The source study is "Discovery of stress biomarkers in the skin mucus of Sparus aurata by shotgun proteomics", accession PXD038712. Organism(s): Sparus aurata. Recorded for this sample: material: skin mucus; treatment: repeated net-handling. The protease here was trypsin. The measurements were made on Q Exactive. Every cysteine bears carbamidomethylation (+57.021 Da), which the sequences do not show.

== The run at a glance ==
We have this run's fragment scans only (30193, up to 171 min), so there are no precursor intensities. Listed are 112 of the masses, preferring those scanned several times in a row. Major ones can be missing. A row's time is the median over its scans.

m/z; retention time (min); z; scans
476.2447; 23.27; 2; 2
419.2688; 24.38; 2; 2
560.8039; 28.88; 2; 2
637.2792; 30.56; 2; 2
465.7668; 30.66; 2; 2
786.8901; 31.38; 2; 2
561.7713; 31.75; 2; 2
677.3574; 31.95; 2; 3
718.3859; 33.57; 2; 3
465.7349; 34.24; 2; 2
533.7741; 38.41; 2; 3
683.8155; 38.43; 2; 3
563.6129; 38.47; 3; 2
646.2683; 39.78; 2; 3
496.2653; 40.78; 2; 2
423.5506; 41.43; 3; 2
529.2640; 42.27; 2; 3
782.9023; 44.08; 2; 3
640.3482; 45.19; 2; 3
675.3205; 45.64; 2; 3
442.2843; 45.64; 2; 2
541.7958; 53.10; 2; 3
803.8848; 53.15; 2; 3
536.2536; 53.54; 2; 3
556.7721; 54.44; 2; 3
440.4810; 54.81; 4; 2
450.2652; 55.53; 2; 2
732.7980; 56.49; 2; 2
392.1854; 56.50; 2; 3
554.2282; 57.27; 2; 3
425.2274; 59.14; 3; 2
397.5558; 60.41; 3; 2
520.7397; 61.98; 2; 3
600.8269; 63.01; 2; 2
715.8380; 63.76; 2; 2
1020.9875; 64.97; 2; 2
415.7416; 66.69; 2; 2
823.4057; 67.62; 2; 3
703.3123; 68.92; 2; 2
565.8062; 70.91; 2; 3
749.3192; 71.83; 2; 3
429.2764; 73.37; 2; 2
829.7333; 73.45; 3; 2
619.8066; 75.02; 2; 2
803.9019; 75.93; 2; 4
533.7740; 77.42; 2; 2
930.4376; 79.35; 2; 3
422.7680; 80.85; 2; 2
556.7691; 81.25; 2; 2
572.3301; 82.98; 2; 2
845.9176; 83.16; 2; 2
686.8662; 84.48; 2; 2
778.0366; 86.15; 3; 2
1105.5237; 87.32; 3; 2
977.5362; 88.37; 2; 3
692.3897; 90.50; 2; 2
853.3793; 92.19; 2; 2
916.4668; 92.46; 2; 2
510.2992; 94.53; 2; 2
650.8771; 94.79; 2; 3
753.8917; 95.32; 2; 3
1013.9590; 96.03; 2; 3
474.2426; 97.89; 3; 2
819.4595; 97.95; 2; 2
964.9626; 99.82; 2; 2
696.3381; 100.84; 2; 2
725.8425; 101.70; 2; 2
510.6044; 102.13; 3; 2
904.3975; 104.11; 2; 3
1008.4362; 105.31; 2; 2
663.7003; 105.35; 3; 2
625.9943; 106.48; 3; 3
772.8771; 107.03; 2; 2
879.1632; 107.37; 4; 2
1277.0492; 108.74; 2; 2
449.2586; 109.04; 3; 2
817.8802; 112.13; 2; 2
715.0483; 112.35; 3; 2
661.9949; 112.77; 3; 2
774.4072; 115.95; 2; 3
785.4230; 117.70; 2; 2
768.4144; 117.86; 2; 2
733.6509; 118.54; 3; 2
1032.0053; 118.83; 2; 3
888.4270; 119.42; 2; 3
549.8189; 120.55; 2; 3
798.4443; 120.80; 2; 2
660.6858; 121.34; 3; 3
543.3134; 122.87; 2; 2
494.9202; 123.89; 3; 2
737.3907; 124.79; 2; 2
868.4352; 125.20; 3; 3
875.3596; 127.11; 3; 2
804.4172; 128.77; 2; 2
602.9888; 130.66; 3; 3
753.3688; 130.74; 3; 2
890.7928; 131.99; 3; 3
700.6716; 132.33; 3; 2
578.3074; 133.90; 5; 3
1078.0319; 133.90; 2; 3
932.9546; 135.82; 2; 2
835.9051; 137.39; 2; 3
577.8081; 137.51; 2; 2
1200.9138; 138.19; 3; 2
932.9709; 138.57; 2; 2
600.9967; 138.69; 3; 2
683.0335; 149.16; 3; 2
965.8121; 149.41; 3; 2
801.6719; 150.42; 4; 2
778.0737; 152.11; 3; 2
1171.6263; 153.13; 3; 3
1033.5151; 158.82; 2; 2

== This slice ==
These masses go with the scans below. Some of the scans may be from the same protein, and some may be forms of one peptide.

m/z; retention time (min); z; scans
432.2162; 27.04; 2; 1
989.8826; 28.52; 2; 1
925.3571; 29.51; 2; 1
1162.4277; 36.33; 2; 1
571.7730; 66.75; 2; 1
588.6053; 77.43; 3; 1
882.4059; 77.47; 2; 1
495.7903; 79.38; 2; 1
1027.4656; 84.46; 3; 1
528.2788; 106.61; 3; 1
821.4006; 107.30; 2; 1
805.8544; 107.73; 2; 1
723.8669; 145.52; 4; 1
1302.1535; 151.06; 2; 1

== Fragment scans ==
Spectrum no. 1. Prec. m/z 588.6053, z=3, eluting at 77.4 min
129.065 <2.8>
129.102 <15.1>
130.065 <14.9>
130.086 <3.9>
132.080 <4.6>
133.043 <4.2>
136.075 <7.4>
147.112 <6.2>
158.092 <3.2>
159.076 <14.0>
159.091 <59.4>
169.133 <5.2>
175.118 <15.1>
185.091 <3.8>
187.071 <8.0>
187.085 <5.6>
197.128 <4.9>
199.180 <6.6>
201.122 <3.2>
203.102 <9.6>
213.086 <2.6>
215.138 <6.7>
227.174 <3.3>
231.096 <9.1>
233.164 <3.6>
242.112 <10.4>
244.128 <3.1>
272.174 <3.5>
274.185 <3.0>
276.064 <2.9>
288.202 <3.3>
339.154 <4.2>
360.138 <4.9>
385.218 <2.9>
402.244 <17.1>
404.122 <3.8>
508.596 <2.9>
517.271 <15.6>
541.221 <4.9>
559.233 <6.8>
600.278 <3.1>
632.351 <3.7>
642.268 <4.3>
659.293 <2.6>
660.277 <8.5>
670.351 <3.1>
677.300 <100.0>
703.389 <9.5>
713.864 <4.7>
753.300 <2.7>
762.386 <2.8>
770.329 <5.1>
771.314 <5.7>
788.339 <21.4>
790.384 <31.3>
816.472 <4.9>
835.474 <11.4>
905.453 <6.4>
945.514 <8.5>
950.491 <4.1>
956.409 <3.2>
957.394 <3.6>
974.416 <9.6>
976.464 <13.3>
Peak identities: 175.118 is y1+ +R, 274.185 is y2+ +V, 402.244 is y3+ +Q, 517.271 is y4+ +D, 677.300 is y5+ +C, 339.154 is y5++, 790.384 is y6+ +I, 976.464 is y7+ +W, 187.071 is b2+ +DA, 559.233 is b5+ +DKE, 660.277 is b6+ +T, 788.339 is b7+ +Q, 974.416 is b8+ +W, 158.092 is y1-NH3+, 385.218 is y3-NH3+, 659.293 is y5-H2O+, 541.221 is b5-H2O+, 642.268 is b6-H2O+, 770.329 is b7-H2O+, 771.314 is b7-NH3+, 956.409 is b8-H2O+, 957.394 is b8-NH3+, 159.076 is a2+, 203.102 is internal ET-CO, 213.086 is internal ET-H2O, 231.096 is internal ET, 244.128 is internal DK, 276.064 is internal CD, 404.122 is internal CDQ, 133.043 is imm(C(cam)), 159.091 is imm(W)
Match: DADKETQWICDQVR
Assignment confidence: 99%
Alternatives: none found
Source protein: Cystatin-B (LOC115570103, A0A671W8Y5)

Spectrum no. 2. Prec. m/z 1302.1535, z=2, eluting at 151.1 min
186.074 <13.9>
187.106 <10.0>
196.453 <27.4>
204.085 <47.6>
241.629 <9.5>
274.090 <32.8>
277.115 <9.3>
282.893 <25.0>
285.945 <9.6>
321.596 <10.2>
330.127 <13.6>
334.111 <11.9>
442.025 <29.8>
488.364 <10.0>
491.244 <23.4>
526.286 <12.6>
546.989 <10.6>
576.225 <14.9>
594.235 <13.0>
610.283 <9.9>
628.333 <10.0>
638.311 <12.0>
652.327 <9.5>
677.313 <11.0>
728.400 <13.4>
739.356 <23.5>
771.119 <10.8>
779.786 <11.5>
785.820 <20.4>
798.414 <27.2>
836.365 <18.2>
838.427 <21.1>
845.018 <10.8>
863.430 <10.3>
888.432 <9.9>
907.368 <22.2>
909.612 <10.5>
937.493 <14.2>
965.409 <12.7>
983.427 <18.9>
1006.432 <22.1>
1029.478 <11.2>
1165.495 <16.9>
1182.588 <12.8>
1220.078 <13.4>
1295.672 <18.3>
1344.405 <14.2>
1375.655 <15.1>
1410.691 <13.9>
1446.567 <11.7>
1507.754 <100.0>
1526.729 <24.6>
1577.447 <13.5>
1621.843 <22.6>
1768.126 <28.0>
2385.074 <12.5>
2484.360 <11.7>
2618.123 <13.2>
Peak identities: 491.244 is y4+, 638.311 is y5+ +F, 739.356 is y6+ +T, 838.427 is y7+ +V, 937.493 is y8+ +V, 1182.588 is y11+ +SSA, 1295.672 is y12+ +I, 1410.691 is y13+ +D, 1507.754 is y14+ +P, 330.127 is b3+ +DVD, 594.235 is b5+ +YT, 836.365 is b7+ +LE, 983.427 is b8+ +F, 576.225 is b5-H2O+, 965.409 is b8-H2O+, 187.106 is a2+
Match: DVDYTLEFIPDISSAVVTFQSEK
Assignment confidence: 90%
Alternatives: none found
Source protein: Poly [ADP-ribose] polymerase (parp14rs1, A0A671VZ19)

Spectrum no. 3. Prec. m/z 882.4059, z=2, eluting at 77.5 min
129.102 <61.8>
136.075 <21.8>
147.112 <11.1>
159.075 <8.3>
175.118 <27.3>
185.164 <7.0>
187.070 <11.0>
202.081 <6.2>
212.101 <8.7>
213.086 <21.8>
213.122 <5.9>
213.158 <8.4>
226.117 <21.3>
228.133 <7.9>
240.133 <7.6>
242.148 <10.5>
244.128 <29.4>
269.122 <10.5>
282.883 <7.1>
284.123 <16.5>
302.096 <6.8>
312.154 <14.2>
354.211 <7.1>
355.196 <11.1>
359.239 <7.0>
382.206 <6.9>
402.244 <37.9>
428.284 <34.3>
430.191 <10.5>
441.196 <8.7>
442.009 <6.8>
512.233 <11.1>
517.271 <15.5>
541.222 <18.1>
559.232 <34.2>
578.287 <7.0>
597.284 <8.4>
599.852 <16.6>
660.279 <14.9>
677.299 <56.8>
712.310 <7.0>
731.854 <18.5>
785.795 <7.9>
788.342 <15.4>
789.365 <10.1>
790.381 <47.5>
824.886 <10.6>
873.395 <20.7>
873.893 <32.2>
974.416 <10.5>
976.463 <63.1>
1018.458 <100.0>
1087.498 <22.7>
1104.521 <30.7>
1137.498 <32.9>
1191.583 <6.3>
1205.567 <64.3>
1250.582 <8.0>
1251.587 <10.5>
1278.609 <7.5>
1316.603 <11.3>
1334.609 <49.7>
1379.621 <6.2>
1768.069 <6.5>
Same neutral mass as scan 1, at another charge and at about the same time. The peaks in common include scan 1's b7+, b8+, y1+, y3+, y4+, y5+, y6+ and y7+.
Peak identities: 175.118 is y1+ +R, 402.244 is y3+ +QV, 517.271 is y4+ +D, 677.299 is y5+ +C, 790.381 is y6+ +I, 976.463 is y7+ +W, 1104.521 is y8+ +Q, 1205.567 is y9+ +T, 1334.609 is y10+ +E, 731.854 is y11++ +K, 789.365 is y12++ +D, 824.886 is y13++ +A, 187.070 is b2+ +DA, 302.096 is b3+ +D, 430.191 is b4+ +K, 559.232 is b5+ +E, 660.279 is b6+ +T, 788.342 is b7+ +Q, 974.416 is b8+ +W, 1087.498 is b9+ +I, 1316.603 is y10-H2O+, 541.222 is b5-H2O+, 159.075 is a2+, 873.395 is parent-H2O++, 873.893 is parent-NH3++, 228.133 is internal QV, 244.128 is internal DK
Match: DADKETQWICDQVR
Assignment confidence: 99%
Alternatives: none found
Source protein: Cystatin-B (LOC115570103, A0A671W8Y5)
Likely co-fragmented peptide: APDVEIGGPDVDTEGYK/2 at m/z 881.41, with 147.112 is y1+, 284.123 is b3+, 512.233 is b5+, 597.284 is y5+, 712.310 is y6+, 1137.498 is y11+, 1250.582 is y12+, 1379.621 is y13+

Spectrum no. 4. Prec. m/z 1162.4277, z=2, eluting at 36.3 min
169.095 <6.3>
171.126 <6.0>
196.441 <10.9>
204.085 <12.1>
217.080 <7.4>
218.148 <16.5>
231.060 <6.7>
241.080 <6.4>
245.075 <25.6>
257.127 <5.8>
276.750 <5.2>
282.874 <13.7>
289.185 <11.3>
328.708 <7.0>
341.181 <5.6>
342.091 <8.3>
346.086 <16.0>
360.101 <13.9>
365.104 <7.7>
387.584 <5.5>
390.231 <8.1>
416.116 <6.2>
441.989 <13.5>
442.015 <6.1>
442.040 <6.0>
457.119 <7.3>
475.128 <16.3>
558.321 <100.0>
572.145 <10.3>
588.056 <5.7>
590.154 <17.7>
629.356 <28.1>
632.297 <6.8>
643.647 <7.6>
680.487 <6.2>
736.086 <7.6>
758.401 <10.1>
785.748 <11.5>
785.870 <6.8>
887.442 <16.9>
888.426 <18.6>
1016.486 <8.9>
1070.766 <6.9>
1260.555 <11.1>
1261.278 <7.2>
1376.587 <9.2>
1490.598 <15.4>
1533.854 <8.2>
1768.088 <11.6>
Peak identities: 218.148 is y2+ +AK, 289.185 is y3+ +A, 390.231 is y4+ +T, 558.321 is y6+ +PA, 629.356 is y7+ +A, 758.401 is y8+ +E, 887.442 is y9+ +E, 1016.486 is y10+ +E, 1260.555 is y12+ +DE, 1490.598 is y14+ +DD, 231.060 is b2+ +DD, 346.086 is b3+ +D, 475.128 is b4+ +E, 590.154 is b5+ +D, 457.119 is b4-H2O+, 572.145 is b5-H2O+, 169.095 is internal AP, 217.080 is internal DE-CO, 245.075 is internal DE, 341.181 is internal APAT, 342.091 is internal DDE-H2O, 360.101 is internal DDE
Match: DDDEDDEDDDEEEEAPATAAK
Assignment confidence: 99%
Alternatives: none found
Source protein: Nucleolin (ncl, A0A671Z3U5)

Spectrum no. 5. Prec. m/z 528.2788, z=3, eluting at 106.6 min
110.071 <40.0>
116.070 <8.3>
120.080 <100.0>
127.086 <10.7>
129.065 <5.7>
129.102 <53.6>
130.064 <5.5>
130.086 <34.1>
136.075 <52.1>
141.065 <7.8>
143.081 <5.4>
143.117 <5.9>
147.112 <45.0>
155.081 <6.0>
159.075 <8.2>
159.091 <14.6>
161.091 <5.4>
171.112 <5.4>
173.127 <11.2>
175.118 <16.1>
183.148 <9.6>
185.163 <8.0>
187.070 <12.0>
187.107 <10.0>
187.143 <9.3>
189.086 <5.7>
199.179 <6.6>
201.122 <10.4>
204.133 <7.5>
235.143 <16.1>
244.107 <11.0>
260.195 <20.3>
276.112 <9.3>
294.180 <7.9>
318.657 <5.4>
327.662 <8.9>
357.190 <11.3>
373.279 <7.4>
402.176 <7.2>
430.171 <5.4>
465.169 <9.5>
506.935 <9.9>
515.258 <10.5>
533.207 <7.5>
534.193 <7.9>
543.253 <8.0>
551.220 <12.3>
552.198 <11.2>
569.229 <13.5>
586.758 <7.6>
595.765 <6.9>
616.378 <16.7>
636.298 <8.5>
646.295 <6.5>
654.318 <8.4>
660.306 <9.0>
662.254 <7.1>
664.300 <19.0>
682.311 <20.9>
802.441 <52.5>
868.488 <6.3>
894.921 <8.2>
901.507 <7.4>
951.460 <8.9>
Peak identities: 147.112 is y1+ +K, 260.195 is y2+ +I, 373.279 is y3+ +L, 187.143 is y3++, 616.378 is y5+ +GW, 802.441 is y7+ +GE, 901.507 is y8+ +V, 569.229 is b5+, 682.311 is b6+ +L, 129.102 is y1-H2O+, 130.086 is y1-NH3+, 465.169 is b4-NH3+, 551.220 is b5-H2O+, 552.198 is b5-NH3+, 276.112 is b5-H2O++, 664.300 is b6-H2O+, 654.318 is a6+, 357.190 is internal GWL, 430.171 is internal GEGW, 110.071 is imm(H), 159.091 is imm(W)
Match: QTHDSLVGEGWLIK
Assignment confidence: 99%
Alternatives: none found
Source protein: peptidylprolyl isomerase (FKBP10, A0A671Y0F3)

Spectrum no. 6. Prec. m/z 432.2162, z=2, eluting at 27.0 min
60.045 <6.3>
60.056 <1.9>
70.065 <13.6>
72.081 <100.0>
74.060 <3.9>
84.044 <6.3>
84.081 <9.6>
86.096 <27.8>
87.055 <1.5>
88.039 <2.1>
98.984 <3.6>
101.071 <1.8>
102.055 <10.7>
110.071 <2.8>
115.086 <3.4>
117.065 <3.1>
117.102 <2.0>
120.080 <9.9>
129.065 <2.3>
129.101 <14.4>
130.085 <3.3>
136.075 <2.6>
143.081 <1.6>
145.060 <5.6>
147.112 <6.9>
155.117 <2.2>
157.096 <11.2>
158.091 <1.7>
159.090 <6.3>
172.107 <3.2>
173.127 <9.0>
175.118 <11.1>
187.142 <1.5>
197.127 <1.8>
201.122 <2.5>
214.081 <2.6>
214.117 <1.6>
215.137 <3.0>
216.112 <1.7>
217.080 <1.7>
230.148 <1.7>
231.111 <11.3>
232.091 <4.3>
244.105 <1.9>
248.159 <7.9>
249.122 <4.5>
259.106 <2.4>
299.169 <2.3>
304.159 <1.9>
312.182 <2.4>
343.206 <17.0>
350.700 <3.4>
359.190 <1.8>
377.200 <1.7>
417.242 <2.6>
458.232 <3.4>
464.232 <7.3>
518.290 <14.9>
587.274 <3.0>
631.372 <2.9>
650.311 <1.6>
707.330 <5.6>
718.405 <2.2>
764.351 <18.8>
Peak identities: 147.112 is y1+ +K, 248.159 is y2+ +T, 377.200 is y3+ +E, 464.232 is y4+ +S, 650.311 is y5+ +W, 707.330 is y6+ +G, 764.351 is y7+ +G, 157.096 is b2+ +VG, 214.117 is b3+ +G, 130.085 is y1-NH3+, 230.148 is y2-H2O+, 359.190 is y3-H2O+, 129.101 is a2+, 216.112 is internal GW-CO, 217.080 is internal SE, 244.105 is internal GW, 60.045 is imm(S), 72.081 is imm(V), 74.060 is imm(T), 84.044 is imm(E-H2O), 84.081 is imm(K-NH3), 102.055 is imm(E), 159.090 is imm(W)
Match: VGGWSETK
Assignment confidence: 99%
Alternatives: none found
Source protein: Cystatin-B (LOC115570103, A0A671W8Y5)

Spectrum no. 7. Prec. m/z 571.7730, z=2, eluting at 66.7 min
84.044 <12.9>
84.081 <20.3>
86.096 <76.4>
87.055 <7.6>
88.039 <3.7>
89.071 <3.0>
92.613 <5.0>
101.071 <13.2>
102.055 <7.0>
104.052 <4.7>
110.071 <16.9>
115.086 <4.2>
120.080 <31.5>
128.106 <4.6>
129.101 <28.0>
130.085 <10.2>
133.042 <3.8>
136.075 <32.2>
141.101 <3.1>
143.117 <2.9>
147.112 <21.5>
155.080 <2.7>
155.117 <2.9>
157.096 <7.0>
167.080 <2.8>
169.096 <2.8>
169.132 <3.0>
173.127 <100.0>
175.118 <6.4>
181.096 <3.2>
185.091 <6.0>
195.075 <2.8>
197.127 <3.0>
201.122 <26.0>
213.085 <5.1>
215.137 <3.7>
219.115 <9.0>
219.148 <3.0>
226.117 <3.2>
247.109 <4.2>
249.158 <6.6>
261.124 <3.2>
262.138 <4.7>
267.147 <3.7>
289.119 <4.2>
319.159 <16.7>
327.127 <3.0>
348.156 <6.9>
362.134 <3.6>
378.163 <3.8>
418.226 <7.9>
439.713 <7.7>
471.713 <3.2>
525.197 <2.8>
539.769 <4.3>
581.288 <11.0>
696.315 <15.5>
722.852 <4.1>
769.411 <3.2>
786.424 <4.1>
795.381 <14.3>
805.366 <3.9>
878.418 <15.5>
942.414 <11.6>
Peak identities: 147.112 is y1+ +K, 262.138 is y2+ +D, 319.159 is y3+ +G, 418.226 is y4+ +V, 581.288 is y5+ +Y, 696.315 is y6+ +D, 795.381 is y7+ +V, 942.414 is y8+ +M(ox), 471.713 is y8++, 201.122 is b2+ +SI, 348.156 is b3+ +M(ox), 129.101 is y1-H2O+, 130.085 is y1-NH3+, 878.418 is y8-CH4SO+, 439.713 is y8-CH4SO++, 173.127 is a2+, 539.769 is parent-CH4SO++, 157.096 is internal VG, 219.115 is internal M(ox)V-CO, 247.109 is internal M(ox)V, 261.124 is internal IM(ox), 362.134 is internal M(ox)VD, 378.163 is internal VDY, 525.197 is internal M(ox)VDY, 84.081 is imm(K-NH3), 86.096 is imm(L/I), 88.039 is imm(D), 104.052 is imm(M), 136.075 is imm(Y)
Match: SIM(ox)VDYVGDK
Assignment confidence: 99%
Alternatives: none found
Source protein: Nucleolin (ncl, A0A671Z3U5)

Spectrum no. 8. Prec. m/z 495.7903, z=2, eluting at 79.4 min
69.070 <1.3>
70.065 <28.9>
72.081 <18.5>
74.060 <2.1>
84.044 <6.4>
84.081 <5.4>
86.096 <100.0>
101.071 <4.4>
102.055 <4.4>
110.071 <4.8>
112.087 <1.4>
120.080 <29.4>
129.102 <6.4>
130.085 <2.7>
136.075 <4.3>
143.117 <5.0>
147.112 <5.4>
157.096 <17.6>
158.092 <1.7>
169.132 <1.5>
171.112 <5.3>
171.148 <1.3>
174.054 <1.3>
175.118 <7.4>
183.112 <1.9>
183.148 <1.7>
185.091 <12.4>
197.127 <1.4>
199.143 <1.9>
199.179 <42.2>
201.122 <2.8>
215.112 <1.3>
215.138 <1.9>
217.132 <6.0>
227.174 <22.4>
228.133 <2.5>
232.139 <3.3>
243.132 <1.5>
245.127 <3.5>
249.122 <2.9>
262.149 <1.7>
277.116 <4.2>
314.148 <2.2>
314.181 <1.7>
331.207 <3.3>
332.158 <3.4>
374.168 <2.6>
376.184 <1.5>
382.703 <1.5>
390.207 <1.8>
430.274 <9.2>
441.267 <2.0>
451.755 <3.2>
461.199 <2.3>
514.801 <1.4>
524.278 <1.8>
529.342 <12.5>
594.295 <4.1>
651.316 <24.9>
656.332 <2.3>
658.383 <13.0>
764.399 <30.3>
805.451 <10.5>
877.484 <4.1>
Peak identities: 175.118 is y1+ +R, 262.149 is y2+ +S, 390.207 is y3+ +Q, 594.295 is y5+ +GF, 651.316 is y6+ +G, 764.399 is y7+ +L, 382.703 is y7++, 877.484 is y8+ +L, 227.174 is b2+ +IL, 158.092 is y1-NH3+, 199.179 is a2+, 143.117 is internal LG-CO, 171.112 is internal LG, 228.133 is internal LGG, 84.044 is imm(Q-NH3), 86.096 is imm(L/I), 101.071 is imm(Q), 112.087 is imm(R-NH3), 120.080 is imm(F)
Match: ILLGGFQSR
Assignment confidence: 99%
Alternatives: none found
Source protein: Cell division cycle 5-like protein (CDC5L, A0A671VPG4)
Likely co-fragmented peptide: SPFEVVVGR/2 at m/z 495.27, with 185.091 is b2+, 232.139 is y2+, 331.207 is y3+, 332.158 is b3+, 430.274 is y4+, 461.199 is b4+, 529.342 is y5+, 658.383 is y6+, 805.451 is y7+

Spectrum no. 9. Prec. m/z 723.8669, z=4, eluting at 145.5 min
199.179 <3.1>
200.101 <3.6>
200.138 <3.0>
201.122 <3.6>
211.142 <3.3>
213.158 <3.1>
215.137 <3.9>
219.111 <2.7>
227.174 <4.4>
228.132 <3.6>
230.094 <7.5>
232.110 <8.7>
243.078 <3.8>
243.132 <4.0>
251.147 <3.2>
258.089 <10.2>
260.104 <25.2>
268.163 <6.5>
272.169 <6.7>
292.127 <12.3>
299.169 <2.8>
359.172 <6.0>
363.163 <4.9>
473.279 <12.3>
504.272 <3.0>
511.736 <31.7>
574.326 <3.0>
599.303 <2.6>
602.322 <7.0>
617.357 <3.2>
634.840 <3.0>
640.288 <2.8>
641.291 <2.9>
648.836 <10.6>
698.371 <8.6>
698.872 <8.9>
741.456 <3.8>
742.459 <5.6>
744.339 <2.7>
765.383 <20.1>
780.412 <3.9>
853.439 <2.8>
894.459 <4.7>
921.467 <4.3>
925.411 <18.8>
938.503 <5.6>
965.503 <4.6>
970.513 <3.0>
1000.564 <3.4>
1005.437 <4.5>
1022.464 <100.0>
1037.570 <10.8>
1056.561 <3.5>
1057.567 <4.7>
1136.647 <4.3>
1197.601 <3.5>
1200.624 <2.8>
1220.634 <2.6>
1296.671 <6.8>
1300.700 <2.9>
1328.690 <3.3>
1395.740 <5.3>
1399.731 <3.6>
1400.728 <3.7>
Peak identities: 473.279 is y4+, 602.322 is y5+ +E, 765.383 is y6+ +Y, 925.411 is y7+ +C, 1022.464 is y8+ +P, 511.736 is y8++, 260.104 is b2+ +VC, 359.172 is b3+ +V, 1296.671 is b12+, 648.836 is b12++, 1395.740 is b13+ +V, 698.371 is b13++, 1005.437 is y8-NH3+, 232.110 is a2+, 199.179 is internal LL-CO, 200.101 is internal QA, 211.142 is internal LP, 213.158 is internal LV, 227.174 is internal LL, 230.094 is internal PC-CO, 251.147 is internal IH, 258.089 is internal PC, 292.127 is internal YQ, 299.169 is internal GQL, 363.163 is internal YQA, 698.872 is b13++ isotope
Match: VCVGGPSYIHLLVYQALPCYEGQLR
Assignment confidence: 90%
Alternatives: none found
Source protein: Cystatin-B (LOC115570103, A0A671W8Y5)

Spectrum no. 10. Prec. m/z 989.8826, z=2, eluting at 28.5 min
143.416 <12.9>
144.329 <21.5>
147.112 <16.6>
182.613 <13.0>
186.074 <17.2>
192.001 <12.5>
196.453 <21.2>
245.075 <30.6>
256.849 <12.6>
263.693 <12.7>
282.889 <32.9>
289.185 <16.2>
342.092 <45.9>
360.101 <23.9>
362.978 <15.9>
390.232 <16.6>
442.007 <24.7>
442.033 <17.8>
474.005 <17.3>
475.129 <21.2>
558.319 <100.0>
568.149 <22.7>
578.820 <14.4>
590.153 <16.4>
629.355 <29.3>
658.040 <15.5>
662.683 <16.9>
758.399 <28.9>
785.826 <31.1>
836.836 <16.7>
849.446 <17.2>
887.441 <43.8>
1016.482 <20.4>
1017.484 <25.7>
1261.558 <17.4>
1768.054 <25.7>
Relative to scan 4, the neutral mass is about 345.09 Da lighter. Shared peaks include that scan's y3+, y4+, y6+, y7+, y8+, y9+ and y10+.
Peak identities: 147.112 is y1+ +K, 289.185 is y3+ +AA, 390.232 is y4+ +T, 558.319 is y6+ +PA, 629.355 is y7+ +A, 758.399 is y8+ +E, 887.441 is y9+ +E, 1016.482 is y10+ +E, 245.075 is b2+ +ED, 360.101 is b3+ +D, 342.092 is b3-H2O+, 475.129 is internal DDED, 1017.484 is y10+ isotope
Match: EDDEDDDEEEEAPATAAK
Assignment confidence: 99%
Alternatives: none found
Source protein: Nucleolin (ncl, A0A671Z3U5)

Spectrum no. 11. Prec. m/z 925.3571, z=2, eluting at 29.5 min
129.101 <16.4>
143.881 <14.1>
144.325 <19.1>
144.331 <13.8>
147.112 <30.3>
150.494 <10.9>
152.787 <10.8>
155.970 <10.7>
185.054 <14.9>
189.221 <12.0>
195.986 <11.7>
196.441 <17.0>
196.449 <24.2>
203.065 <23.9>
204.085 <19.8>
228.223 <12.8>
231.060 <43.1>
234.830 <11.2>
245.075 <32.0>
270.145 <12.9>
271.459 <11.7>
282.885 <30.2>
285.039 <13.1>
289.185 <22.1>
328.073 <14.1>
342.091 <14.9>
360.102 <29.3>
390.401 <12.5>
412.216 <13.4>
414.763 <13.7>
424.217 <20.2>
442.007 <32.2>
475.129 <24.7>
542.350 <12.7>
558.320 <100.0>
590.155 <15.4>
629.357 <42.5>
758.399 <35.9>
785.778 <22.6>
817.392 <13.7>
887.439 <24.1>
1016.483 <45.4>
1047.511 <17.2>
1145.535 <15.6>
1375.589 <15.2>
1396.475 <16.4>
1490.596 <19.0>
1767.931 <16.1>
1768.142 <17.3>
Against scan 10, the neutral mass is about 129.05 Da lighter. The peaks in common include scan 10's y1+, y3+, y6+, y7+, y8+, y9+ and y10+.
Peak identities: 147.112 is y1+ +K, 289.185 is y3+ +AA, 558.320 is y6+ +PAT, 629.357 is y7+ +A, 758.399 is y8+ +E, 887.439 is y9+ +E, 1016.483 is y10+ +E, 1145.535 is y11+ +E, 1375.589 is y13+ +DD, 1490.596 is y14+ +D, 231.060 is b2+ +DD, 360.102 is b3+ +E, 475.129 is b4+ +D, 590.155 is b5+ +D, 129.101 is y1-H2O+, 342.091 is b3-H2O+, 203.065 is a2+, 245.075 is internal DE, 270.145 is internal PAT, 412.216 is internal PATAA
Match: DDEDDDEEEEAPATAAK
Assignment confidence: 99%
Alternatives: none found
Source protein: Nucleolin (ncl, A0A671Z3U5)

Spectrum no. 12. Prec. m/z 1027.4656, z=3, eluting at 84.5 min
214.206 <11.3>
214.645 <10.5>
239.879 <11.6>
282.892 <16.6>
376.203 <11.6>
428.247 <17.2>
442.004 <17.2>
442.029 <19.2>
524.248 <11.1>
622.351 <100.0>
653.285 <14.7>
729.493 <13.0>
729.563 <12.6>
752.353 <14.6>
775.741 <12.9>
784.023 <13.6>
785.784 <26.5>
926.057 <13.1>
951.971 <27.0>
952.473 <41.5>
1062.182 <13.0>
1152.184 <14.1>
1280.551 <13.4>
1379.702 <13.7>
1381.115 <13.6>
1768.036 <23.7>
Peak identities: 428.247 is y4+, 622.351 is y6+ +PP, 1379.702 is y13+, 951.971 is y18++, 524.248 is internal PPSNQ, 653.285 is internal PPSNQE, 952.473 is y18++ isotope
Match: GEGSQMMAEEQPPSNQEVSEEALPPPPSK
Assignment confidence: 60%
Alternatives: none found
Source protein: Niban apoptosis regulator 2b (NIBAN2, A0A671VZA9), if the peptide is right

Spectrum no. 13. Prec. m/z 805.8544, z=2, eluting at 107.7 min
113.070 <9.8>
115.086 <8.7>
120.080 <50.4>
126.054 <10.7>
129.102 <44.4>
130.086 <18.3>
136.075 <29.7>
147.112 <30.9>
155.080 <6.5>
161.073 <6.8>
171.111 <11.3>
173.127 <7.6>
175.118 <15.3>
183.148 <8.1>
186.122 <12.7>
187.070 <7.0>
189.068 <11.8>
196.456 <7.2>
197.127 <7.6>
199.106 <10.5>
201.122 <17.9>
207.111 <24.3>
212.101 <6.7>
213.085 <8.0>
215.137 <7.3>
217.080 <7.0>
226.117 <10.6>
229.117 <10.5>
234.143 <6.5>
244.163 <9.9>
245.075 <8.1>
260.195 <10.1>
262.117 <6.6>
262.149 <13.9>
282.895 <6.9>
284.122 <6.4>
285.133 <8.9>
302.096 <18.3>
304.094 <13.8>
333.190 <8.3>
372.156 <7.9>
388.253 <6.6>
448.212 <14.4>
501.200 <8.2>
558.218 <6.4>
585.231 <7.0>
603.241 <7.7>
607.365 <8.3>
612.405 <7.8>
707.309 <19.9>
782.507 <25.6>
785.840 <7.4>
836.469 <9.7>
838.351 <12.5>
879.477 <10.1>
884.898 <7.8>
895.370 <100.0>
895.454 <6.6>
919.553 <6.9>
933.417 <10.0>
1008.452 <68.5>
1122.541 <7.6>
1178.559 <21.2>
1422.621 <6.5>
Peak identities: 175.118 is y1+ +R, 262.149 is y2+ +S, 448.212 is y4+ +GE, 707.309 is y6+ +CV, 838.351 is y7+ +M, 895.370 is y8+ +G, 1008.452 is y9+ +L, 1178.559 is y11+ +GL, 1422.621 is y13+ +DE, 189.068 is b2+ +GM, 304.094 is b3+ +D, 603.241 is b6+ +EGL, 585.231 is b6-H2O+, 161.073 is a2+, 302.096 is internal DEG
Match: GMDEGLLGMCVGESR
Assignment confidence: 99%
Alternatives: none found
Source protein: peptidylprolyl isomerase (FKBP10, A0A671Y0F3)

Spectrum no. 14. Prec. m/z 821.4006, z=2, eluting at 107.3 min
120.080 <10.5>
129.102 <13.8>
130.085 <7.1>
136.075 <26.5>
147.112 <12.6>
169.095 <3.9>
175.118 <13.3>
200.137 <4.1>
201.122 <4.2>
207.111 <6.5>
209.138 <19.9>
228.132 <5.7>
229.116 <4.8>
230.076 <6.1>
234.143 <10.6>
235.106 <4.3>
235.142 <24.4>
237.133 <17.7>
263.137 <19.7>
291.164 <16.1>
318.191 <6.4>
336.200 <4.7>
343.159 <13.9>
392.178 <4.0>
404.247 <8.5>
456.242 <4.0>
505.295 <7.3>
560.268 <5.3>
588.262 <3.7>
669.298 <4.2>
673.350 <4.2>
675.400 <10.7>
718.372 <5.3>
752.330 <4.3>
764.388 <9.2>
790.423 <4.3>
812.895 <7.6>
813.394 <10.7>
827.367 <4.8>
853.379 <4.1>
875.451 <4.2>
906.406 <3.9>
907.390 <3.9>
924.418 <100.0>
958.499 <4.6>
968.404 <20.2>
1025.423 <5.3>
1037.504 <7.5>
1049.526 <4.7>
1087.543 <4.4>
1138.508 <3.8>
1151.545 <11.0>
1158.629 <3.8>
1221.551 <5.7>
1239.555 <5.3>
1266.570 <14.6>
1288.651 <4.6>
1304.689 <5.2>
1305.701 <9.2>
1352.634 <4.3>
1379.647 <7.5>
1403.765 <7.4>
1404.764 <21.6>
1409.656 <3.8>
Peak identities: 175.118 is y1+ +R, 669.298 is y5+, 827.367 is y7+ +SA, 924.418 is y8+ +P, 1037.504 is y9+ +L, 1151.545 is y10+ +N, 1266.570 is y11+ +D, 1379.647 is y12+ +L, 263.137 is b2+ +VY, 718.372 is b6+, 906.406 is y8-H2O+, 907.390 is y8-NH3+, 588.262 is b5-NH3+, 235.142 is a2+, 200.137 is internal NL-CO, 201.122 is internal LD-CO, 228.132 is internal NL, 229.116 is internal LD, 230.076 is internal DN, 343.159 is internal LDN, 392.178 is internal YLD, 456.242 is internal LDNL, 136.075 is imm(Y)
Match: VYLDNLPSAAMYER
Assignment confidence: 99%
Alternatives: none found
Source protein: peptidylprolyl isomerase (PPWD1, A0A671WNU3)

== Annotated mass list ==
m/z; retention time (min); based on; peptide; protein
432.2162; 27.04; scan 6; VGGWSETK; Cystatin-B (A0A671W8Y5)
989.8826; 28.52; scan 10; EDDEDDDEEEEAPATAAK; ncl
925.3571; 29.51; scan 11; DDEDDDEEEEAPATAAK; ncl
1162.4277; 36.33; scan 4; DDDEDDEDDDEEEEAPATAAK; ncl
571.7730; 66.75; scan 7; SIM(ox)VDYVGDK; ncl
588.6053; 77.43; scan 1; DADKETQWICDQVR; Cystatin-B (A0A671W8Y5)
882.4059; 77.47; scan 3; DADKETQWICDQVR; Cystatin-B (A0A671W8Y5)
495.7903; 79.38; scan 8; ILLGGFQSR; CDC5L
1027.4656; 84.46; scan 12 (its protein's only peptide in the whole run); GEGSQMMAEEQPPSNQEVSEEALPPPPSK (uncertain); NIBAN2, if the peptide is right (rests on one peptide)
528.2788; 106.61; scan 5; QTHDSLVGEGWLIK; FKBP10
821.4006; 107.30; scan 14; VYLDNLPSAAMYER; PPWD1
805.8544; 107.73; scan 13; GMDEGLLGMCVGESR; FKBP10
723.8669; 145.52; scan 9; VCVGGPSYIHLLVYQALPCYEGQLR; Cystatin-B (A0A671W8Y5)
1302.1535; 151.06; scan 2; DVDYTLEFIPDISSAVVTFQSEK; parp14rs1

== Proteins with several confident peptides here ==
- Scans 1, 3, 6 and 9: 3 peptides of Cystatin-B (LOC115570103, A0A671W8Y5). These scans cover residues 6-27 and 60-84 of its 103 residues.
- Scans 4, 7, 10 and 11: 4 peptides of Nucleolin (ncl, A0A671Z3U5). These scans cover residues 226-246 and 424-433 of its 694 residues.
- Scans 5 and 13: 2 peptides of peptidylprolyl isomerase (FKBP10, A0A671Y0F3). These scans cover residues 191-219 of its 575 residues.